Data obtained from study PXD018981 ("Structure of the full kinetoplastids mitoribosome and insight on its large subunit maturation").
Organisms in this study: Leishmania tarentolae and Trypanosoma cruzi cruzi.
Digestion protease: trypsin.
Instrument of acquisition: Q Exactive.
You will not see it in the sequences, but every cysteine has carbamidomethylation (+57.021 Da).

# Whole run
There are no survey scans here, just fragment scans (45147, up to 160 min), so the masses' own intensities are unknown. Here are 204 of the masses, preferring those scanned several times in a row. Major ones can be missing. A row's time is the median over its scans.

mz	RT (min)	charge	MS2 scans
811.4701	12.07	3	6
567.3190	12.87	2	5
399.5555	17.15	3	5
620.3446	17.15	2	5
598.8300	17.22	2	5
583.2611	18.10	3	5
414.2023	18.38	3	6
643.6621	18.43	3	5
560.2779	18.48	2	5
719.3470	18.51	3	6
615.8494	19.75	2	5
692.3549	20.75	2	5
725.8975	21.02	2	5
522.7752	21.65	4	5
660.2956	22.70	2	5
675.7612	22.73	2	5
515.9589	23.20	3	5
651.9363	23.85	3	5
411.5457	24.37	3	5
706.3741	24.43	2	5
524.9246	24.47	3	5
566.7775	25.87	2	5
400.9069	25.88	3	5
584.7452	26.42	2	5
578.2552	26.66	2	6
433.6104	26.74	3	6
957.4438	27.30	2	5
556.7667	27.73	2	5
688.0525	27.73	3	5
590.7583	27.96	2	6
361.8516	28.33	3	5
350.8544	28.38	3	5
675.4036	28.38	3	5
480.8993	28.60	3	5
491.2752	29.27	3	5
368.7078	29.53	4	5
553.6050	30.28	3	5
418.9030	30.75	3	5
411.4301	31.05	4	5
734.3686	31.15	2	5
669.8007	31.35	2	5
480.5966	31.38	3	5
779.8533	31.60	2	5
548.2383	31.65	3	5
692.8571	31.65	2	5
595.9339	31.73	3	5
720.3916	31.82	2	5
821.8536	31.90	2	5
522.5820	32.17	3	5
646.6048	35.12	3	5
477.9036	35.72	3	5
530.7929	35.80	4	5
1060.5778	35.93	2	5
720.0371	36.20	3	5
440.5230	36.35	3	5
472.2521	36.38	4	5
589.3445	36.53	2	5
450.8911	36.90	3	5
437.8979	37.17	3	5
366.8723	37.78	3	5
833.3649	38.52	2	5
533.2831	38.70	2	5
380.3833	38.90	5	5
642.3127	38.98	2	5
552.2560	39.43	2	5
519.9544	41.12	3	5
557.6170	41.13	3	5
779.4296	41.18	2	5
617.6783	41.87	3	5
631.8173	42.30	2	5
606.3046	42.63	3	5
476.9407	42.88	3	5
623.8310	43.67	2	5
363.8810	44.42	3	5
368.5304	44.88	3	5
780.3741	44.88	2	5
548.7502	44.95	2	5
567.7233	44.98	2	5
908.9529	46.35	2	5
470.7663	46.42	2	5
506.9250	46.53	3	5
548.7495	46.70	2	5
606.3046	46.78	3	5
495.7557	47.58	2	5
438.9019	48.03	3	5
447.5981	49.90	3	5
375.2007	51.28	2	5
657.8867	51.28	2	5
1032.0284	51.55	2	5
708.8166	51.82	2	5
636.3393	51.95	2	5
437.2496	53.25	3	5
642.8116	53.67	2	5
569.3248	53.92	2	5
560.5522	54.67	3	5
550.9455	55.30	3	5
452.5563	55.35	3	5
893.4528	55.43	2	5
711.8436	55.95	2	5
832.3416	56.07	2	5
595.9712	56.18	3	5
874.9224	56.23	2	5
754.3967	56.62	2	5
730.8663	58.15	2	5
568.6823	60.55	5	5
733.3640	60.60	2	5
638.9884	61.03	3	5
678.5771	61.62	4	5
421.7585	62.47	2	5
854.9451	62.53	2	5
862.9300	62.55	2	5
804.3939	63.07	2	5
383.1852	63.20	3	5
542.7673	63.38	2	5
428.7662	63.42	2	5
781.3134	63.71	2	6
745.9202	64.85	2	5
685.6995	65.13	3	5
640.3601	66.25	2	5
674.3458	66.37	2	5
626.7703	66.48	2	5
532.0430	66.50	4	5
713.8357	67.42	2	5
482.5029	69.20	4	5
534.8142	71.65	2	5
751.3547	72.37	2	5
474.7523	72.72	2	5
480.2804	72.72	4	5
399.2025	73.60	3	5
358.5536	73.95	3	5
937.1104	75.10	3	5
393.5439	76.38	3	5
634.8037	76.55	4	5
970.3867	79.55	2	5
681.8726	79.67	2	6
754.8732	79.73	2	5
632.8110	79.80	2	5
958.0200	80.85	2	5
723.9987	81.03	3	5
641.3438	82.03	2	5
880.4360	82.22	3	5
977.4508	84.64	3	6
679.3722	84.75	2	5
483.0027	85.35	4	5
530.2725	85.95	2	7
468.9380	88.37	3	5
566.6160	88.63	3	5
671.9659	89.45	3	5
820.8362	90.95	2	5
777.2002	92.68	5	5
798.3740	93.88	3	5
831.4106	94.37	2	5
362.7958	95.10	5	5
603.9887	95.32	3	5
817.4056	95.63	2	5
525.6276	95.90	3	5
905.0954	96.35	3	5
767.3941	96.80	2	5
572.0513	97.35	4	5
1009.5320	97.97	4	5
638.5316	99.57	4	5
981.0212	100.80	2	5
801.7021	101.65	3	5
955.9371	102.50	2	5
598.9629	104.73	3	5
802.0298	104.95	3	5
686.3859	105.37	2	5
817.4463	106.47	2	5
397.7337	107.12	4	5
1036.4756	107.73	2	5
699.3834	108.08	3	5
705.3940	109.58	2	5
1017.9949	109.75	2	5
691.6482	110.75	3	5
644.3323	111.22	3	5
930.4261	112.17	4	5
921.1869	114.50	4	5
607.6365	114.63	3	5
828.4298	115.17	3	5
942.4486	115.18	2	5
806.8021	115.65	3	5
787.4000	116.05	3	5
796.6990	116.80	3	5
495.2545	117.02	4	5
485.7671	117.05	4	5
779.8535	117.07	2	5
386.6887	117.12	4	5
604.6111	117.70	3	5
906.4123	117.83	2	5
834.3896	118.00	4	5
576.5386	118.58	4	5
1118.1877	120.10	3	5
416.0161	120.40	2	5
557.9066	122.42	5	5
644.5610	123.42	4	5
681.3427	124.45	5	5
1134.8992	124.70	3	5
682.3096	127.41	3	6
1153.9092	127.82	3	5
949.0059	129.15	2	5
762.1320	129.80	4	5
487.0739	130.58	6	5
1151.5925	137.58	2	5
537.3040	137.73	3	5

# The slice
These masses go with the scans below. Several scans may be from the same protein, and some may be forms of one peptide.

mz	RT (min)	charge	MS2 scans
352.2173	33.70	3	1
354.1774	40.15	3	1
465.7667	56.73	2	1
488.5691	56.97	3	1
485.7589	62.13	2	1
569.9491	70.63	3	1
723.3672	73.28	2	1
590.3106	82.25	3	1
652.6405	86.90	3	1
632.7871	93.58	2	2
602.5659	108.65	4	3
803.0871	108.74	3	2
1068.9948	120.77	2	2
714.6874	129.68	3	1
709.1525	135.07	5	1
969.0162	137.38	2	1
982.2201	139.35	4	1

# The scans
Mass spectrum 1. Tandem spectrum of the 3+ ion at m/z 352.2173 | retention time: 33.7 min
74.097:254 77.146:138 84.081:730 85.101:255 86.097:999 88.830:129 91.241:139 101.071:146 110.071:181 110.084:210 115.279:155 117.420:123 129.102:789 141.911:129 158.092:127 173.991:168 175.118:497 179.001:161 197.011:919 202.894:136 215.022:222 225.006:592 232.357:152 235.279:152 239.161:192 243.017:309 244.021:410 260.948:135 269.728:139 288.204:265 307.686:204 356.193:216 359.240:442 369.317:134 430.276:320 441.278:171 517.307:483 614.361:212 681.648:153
Candidate sequences: {"LKQAPSAALR": "98%"}
Labelled peaks:
  86.097 imm(L/I)
  84.081 imm(K-NH3)
  175.118 y1
  517.307 y5
  359.240 y3
  430.276 y4
  288.204 y2
  614.361 y6
  307.686 y6++
  441.278 b4
  101.071 imm(Q)
  158.092 y1-NH3

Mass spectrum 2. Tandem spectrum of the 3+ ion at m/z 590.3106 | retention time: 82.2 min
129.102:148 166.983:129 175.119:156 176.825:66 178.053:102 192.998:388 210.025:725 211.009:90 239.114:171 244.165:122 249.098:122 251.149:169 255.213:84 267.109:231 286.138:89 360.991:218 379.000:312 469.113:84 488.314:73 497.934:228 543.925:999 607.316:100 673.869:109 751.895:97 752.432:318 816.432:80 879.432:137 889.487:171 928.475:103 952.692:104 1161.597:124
Candidate sequences: {"HEGVALNSAHYTSILR via the M+1 peak": "90%"}
Labelled peaks:
  752.432 y6
  267.109 b2
  239.114 a2
  889.487 y7
  175.119 y1
  879.432 b9
  1161.597 y10
  249.098 b2-H2O
  607.316 b6
  286.138 internal-EGV
  488.314 y4

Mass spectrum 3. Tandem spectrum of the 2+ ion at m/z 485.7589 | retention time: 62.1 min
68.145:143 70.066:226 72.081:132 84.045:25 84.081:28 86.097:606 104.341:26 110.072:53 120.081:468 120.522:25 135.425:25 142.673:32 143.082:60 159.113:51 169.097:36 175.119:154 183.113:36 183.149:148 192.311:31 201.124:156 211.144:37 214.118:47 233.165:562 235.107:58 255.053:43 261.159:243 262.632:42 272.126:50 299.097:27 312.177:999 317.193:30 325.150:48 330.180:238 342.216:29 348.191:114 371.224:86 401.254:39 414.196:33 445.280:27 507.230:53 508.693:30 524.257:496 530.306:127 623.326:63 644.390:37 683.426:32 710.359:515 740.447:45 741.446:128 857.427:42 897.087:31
Candidate sequences: {"LFSVPDHR": "99%"}
Labelled peaks:
  312.177 y2
  86.097 imm(L/I)
  233.165 a2
  710.359 y6
  524.257 y4
  120.081 imm(F)
  261.159 b2
  330.180 b3-H2O
  70.066 imm(P)
  175.119 y1
  72.081 imm(V)
  348.191 b3
  623.326 y5
  235.107 internal-FS
  110.072 imm(H)
  507.230 y4-NH3
  262.632 y4++
  857.427 y7

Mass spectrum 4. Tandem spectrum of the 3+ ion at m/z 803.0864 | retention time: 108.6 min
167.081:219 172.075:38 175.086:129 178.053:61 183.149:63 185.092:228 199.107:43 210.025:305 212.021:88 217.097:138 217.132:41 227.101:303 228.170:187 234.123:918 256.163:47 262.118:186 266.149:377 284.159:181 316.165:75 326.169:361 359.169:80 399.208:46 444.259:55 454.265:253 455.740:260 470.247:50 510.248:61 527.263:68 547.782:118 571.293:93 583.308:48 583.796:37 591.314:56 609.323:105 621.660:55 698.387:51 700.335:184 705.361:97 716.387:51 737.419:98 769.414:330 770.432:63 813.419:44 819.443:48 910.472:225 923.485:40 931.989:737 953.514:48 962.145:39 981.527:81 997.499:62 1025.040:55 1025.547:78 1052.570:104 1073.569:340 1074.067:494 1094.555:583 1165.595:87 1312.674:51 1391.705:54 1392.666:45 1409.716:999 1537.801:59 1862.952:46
Candidate sequences: {"NFPSVPEVKPFAPSPIETAHSR": "99%"}
Labelled peaks:
  1409.716 y13
  234.123 a2
  931.989 y17++
  1094.555 y10
  266.149 internal-PSV-H2O
  326.169 internal-VPE
  769.414 y14++
  227.101 internal-PE
  455.740 y8++
  454.265 internal-PEVK
  185.092 internal-PS
  910.472 y8
  167.081 internal-PS-H2O
  228.170 internal-VK
  262.118 b2
  700.335 y6
  284.159 internal-PSV
  547.782 y10++
  609.323 internal-PSVPEV
  705.361 y13++
  571.293 y5
  1165.595 y11
  981.527 y18++
  359.169 b3
  1025.547 y19++ isotope
  316.165 internal-PFA
  527.263 b5-H2O
  997.499 y9
  1537.801 y14
  444.259 internal-KPFA
  1025.040 y19++
  1391.705 y13-H2O
  698.387 internal-PEVKPF
  470.247 y4
  399.208 y3
  813.419 y7
  199.107 internal-PE-CO
  923.485 y17-NH3++

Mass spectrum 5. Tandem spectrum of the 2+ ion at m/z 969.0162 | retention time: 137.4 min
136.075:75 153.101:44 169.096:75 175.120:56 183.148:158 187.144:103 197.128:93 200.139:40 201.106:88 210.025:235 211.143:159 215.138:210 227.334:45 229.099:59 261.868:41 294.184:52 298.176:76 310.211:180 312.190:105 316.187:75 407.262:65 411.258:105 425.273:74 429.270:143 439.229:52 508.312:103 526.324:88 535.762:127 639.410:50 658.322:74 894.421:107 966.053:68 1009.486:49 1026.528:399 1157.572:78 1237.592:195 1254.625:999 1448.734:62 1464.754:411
Candidate sequences: unassigned

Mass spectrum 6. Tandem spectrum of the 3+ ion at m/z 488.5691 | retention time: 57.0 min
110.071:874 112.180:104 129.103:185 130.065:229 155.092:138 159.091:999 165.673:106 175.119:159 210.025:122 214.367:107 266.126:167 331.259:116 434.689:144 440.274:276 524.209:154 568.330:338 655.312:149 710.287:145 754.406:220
Candidate sequences: {"HQEEWWQHRK": "99%"}
Labelled peaks:
  159.091 imm(W)
  110.071 imm(H)
  568.330 y4
  440.274 y3
  754.406 y5
  129.103 y1-H2O
  266.126 b2
  524.209 b4
  655.312 y9-NH3++
  710.287 b5

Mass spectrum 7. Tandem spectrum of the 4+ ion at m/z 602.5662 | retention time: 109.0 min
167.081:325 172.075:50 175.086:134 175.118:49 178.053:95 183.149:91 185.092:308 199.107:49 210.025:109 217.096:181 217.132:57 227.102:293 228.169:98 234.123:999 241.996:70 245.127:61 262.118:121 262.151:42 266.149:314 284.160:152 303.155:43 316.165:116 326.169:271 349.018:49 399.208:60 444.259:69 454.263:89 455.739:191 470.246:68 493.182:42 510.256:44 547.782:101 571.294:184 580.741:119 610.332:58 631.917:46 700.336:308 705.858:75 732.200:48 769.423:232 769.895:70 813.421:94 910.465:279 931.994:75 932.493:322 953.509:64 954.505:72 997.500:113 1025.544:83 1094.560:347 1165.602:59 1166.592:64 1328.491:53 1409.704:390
Same neutral mass as scan 4, at another charge and at about the same time. Recurring here: scan 4's y8++, y9, y10, y10++, y11, y13, y14++ and y17++.
Candidate sequences: {"NFPSVPEVKPFAPSPIETAHSR": "99%"}
Labelled peaks:
  234.123 a2
  1409.704 y13
  1094.560 y10
  167.081 internal-PS-H2O
  266.149 internal-PSV-H2O
  700.336 y6
  185.092 internal-PS
  227.102 internal-PE
  910.465 y8
  326.169 internal-VPE
  769.423 y14++
  455.739 y8++
  571.294 y5
  284.160 internal-PSV
  262.118 b2
  316.165 internal-PFA
  997.500 y9
  547.782 y10++
  228.169 internal-VK
  813.421 y7
  454.263 internal-PEVK
  931.994 y17++
  444.259 internal-KPFA
  470.246 y4
  245.127 y2-NH3
  399.208 y3
  1165.602 y11
  175.118 y1
  199.107 internal-PE-CO
  510.256 internal-PSVPE
  262.151 y2

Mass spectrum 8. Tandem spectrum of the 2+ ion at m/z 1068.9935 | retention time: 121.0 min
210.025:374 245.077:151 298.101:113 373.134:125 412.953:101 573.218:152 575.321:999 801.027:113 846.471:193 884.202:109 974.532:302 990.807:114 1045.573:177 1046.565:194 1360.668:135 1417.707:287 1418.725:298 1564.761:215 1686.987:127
Candidate sequences: {"EADEQFGDEAAGASALPMSLK": "90%"}
Labelled peaks:
  575.321 y5
  974.532 y10
  1417.707 y15
  1564.761 y16
  846.471 y8
  1045.573 y11
  573.218 b5
  245.077 internal-DE
  1360.668 y14
  373.134 internal-DEQ
  298.101 b3-H2O

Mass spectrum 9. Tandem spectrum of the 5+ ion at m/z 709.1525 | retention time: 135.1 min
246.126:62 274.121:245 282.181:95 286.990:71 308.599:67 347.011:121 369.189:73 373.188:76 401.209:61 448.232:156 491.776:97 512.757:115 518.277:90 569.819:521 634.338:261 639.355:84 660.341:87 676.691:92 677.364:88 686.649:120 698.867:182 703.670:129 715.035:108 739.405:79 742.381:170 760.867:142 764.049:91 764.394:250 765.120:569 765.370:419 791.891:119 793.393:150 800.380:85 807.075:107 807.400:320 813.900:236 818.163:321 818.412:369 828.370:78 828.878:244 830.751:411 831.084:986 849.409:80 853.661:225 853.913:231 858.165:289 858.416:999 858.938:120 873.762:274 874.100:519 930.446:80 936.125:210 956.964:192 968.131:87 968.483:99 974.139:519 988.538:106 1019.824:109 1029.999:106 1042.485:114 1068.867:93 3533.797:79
Candidate sequences: {"LCVLHNWEAEFDRLAGFSEEGVSRPQLPER": "99%"}
Labelled peaks:
  831.084 y22+++ isotope
  569.819 y10++
  874.100 y23+++ isotope
  830.751 y22+++
  807.400 y14-NH3++
  873.762 y23+++
  634.338 y11++
  274.121 b2
  698.867 y12++
  742.381 y13++
  715.035 y19+++
  807.075 y21+++
  1029.999 b17++
  491.776 y8++
  676.691 y18+++
  764.049 y20+++
  739.405 y6
  373.188 b3
  369.189 b6++
  246.126 a2
  401.209 y3

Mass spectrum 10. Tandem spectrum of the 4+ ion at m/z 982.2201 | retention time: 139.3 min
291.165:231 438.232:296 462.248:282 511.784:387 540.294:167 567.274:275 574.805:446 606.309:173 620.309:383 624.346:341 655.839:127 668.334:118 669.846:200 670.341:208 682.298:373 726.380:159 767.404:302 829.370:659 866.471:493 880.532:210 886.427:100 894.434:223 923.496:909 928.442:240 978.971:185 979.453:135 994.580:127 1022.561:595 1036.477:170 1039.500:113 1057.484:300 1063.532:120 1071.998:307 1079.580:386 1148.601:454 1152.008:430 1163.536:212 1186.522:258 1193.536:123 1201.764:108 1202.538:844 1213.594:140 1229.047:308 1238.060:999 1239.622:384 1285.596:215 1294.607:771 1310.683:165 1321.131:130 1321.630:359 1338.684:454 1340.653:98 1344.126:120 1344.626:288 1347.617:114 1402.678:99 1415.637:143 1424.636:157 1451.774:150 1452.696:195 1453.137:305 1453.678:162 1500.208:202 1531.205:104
Candidate sequences: {"EGIRPDVVGVGCVLATCADADRISEVEEVFDEFSGK": "99%"}
Labelled peaks:
  1238.060 y22++
  923.496 b9
  1202.538 y21++
  1294.607 y23++
  829.370 y7
  1022.561 b10
  866.471 b8
  1338.684 b13
  1152.008 y20++
  511.784 b10++
  1079.580 b11
  1239.622 b12
  620.309 b12++
  682.298 y6
  1321.630 b25++ isotope
  1229.047 y22-H2O++
  1071.998 y19++
  767.404 b7
  1057.484 y9
  438.232 y4
  1344.626 y24++ isotope
  462.248 b9++
  567.274 y5
  1186.522 y10
  928.442 y8
  291.165 y3
  1285.596 y11
  1163.536 b32+++
  670.341 b13++ isotope
  669.846 b13++
  978.971 y17++
  1036.477 y18++
  540.294 b11++
  1310.683 a13
  726.380 b14++
  1451.774 b14
  1415.637 y25-NH3++
  1321.131 b25++
  1193.536 y21-H2O++
  1344.126 y24++
  668.334 b6

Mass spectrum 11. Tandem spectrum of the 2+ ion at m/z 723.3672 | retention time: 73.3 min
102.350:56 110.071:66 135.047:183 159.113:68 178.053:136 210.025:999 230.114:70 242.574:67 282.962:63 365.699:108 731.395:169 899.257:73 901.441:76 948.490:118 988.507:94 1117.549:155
Candidate sequences: {"AASVEQEATLEAAR": "90%"}
Labelled peaks:
  731.395 y7
  1117.549 y10
  988.507 y9
  230.114 b3

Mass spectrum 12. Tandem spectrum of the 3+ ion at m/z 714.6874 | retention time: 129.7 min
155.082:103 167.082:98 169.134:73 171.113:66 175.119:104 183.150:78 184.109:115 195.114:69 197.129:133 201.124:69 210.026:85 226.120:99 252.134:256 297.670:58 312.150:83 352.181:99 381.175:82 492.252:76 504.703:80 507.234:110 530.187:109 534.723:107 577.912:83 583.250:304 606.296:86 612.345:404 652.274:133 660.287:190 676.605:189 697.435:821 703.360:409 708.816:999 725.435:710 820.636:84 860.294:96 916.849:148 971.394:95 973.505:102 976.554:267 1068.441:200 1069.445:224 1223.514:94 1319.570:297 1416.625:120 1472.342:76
Candidate sequences: {"RSLPTGIPPGPPGFDWMCR via the M+1 peak": "90%"}
Labelled peaks:
  708.816 y12++
  697.435 a7
  725.435 b7
  612.345 b6
  583.250 y9++
  1319.570 y11
  976.554 b10
  252.134 internal-PPG
  1069.445 y8 isotope
  1068.441 y8
  660.287 y11++
  652.274 y4
  1416.625 y12
  534.723 y8++
  175.119 y1
  155.082 internal-PG
  971.394 y7
  195.114 internal-PP
  201.124 internal-SL
  171.113 internal-GI
  297.670 b6-H2O++

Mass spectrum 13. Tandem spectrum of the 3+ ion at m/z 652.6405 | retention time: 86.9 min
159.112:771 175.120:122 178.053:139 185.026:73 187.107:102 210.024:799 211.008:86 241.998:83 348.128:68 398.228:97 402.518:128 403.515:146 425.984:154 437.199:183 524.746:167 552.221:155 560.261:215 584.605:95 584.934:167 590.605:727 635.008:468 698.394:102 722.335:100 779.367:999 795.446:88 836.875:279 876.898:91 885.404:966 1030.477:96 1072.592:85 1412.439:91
Candidate sequences: {"SVPDHREIGQDAVDMMR": "90%"}
Labelled peaks:
  779.367 y13++
  885.404 y15++
  159.112 a2
  590.605 y15+++
  836.875 y14++
  437.199 y3
  552.221 y4
  175.120 y1
  187.107 b2
  722.335 y6
  876.898 y15-NH3++

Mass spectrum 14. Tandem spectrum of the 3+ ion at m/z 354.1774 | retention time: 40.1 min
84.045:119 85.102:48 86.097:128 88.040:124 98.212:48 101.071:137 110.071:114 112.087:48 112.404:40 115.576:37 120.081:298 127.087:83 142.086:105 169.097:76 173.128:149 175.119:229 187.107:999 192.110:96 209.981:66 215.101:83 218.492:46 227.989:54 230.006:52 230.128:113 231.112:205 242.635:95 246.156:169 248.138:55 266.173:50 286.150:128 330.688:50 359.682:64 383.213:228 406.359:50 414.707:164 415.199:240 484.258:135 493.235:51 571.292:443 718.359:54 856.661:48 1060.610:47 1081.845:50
Candidate sequences: {"DVQFSTHAR": "99%"}
Labelled peaks:
  187.107 a2
  571.292 y5
  120.081 imm(F)
  415.199 y7-NH3++
  175.119 y1
  383.213 y3
  246.156 y2
  414.707 y7-H2O++
  101.071 imm(Q)
  484.258 y4
  286.150 y5++
  88.040 a1
  84.045 imm(Q-NH3)
  110.071 imm(H)
  192.110 y3++
  242.635 y4++
  215.101 b2
  359.682 y6++
  718.359 y6
  112.087 imm(R-NH3)

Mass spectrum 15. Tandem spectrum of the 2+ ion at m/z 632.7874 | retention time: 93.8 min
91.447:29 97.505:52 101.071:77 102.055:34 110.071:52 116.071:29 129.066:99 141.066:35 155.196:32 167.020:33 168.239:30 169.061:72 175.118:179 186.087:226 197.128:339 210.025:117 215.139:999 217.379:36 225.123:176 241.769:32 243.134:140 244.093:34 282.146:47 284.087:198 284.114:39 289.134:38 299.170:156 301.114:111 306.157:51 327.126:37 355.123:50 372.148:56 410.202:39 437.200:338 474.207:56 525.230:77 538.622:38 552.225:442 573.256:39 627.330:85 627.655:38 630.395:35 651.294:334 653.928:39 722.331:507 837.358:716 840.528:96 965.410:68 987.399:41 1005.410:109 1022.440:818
Relative to scan 13, this peptide measures about 691.34 Da lighter. Recurring here: that scan's y1, y3, y4 and y6.
Candidate sequences: {"EIGQDAVDMMR": "99%"}
Labelled peaks:
  215.139 a2
  1022.440 y9
  837.358 y7
  722.331 y6
  552.225 y4
  437.200 y3
  651.294 y5
  186.087 internal-GQ
  175.118 y1
  225.123 b2-H2O
  299.170 internal-IGQ
  243.134 b2
  301.114 internal-GQD
  1005.410 y9-NH3
  101.071 imm(Q)
  525.230 b5-H2O
  965.410 y8
  372.148 internal-GQDA
  474.207 y8-H2O++
  306.157 y2
  282.146 b3-H2O
  410.202 b4-H2O
  289.134 y2-NH3
  244.093 internal-QD
  102.055 a1

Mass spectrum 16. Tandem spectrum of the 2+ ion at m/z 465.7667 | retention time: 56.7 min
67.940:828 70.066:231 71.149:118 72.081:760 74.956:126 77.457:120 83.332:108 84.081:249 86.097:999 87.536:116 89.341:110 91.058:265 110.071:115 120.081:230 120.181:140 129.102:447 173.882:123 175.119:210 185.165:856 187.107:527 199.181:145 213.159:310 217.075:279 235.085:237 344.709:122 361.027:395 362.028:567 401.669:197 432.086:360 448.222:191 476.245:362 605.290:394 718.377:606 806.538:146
Candidate sequences: {"VLLEAETR": "80%"}
Labelled peaks:
  86.097 imm(L/I)
  185.165 a2
  72.081 imm(V)
  718.377 y6
  605.290 y5
  476.245 y4
  213.159 b2
  175.119 y1

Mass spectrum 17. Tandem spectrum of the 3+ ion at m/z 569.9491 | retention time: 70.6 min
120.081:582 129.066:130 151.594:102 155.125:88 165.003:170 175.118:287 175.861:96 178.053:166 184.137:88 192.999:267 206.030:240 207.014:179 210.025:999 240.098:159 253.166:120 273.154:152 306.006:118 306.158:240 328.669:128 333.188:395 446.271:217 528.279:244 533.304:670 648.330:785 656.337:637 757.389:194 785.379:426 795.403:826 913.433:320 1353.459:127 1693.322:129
Candidate sequences: {"LREEQEQFDSISAR": "99%"}
Labelled peaks:
  795.403 y7
  648.330 y6
  533.304 y5
  656.337 b5
  120.081 imm(F)
  785.379 b6
  333.188 y3
  913.433 b7
  175.118 y1
  528.279 b4
  446.271 y4
  328.669 b5++
  253.166 b2-NH3

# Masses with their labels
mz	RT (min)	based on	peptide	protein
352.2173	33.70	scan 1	LKQAPSAALR	Putative mitochondrial RNA binding complex 1 subunit (A0A2V2WZN3)
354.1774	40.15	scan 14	DVQFSTHAR	Putative mitochondrial RNA binding complex 1 subunit (A0A2V2WZN3)
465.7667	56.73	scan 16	VLLEAETR (uncertain)	Major vault protein (A0A2V2X1H2), if the peptide is right
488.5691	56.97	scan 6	HQEEWWQHRK	Large ribosomal subunit protein mL43 (A0A2V2V6W7)
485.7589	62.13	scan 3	LFSVPDHR	Large ribosomal subunit protein mL43 (A0A2V2V6W7)
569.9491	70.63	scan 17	LREEQEQFDSISAR	Putative mitochondrial RNA binding complex 1 subunit (A0A2V2WZN3)
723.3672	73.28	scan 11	AASVEQEATLEAAR	Major vault protein (A0A2V2X1H2)
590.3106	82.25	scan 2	HEGVALNSAHYTSILR via the M+1 peak	Pentacotripeptide-repeat region of PRORP domain-containing protein (A0A2V2XDK3)
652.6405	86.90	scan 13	SVPDHREIGQDAVDMMR	Large ribosomal subunit protein mL43 (A0A2V2V6W7)
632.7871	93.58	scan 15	EIGQDAVDMMR	Large ribosomal subunit protein mL43 (A0A2V2V6W7)
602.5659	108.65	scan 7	NFPSVPEVKPFAPSPIETAHSR	Putative mitochondrial RNA binding complex 1 subunit (A0A2V2WZN3)
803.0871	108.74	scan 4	NFPSVPEVKPFAPSPIETAHSR	Putative mitochondrial RNA binding complex 1 subunit (A0A2V2WZN3)
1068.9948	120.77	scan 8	EADEQFGDEAAGASALPMSLK	Putative mitochondrial RNA binding complex 1 subunit (A0A2V2WZN3)
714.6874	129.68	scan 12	RSLPTGIPPGPPGFDWMCR via the M+1 peak	Putative mitochondrial RNA binding complex 1 subunit (A0A2V2WZN3)
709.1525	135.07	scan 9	LCVLHNWEAEFDRLAGFSEEGVSRPQLPER	Pentacotripeptide-repeat region of PRORP domain-containing protein (A0A2V2XDK3)
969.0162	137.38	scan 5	no label	-
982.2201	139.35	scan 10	EGIRPDVVGVGCVLATCADADRISEVEEVFDEFSGK	Pentacotripeptide-repeat region of PRORP domain-containing protein (A0A2V2XDK3)

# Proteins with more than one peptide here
- Scans 1, 4, 7, 8, 12, 14 and 17: 6 peptides of Putative mitochondrial RNA binding complex 1 subunit (C3747_40g181, A0A2V2WZN3, Trypanosoma cruzi). These scans cover residues 178-242, 249-267 and 354-362 of its 538 residues.
- Scans 2, 9 and 10: 3 peptides of Pentacotripeptide-repeat region of PRORP domain-containing protein (C3747_11g41, A0A2V2XDK3, Trypanosoma cruzi). These scans cover residues 52-67, 88-123 and 207-236 of its 238 residues.
- Scans 3, 6, 13 and 15: 4 peptides of Large ribosomal subunit protein mL43 (C4B63_129g46, A0A2V2V6W7, Trypanosoma cruzi). These scans cover residues 220-238 and 244-253 of its 260 residues.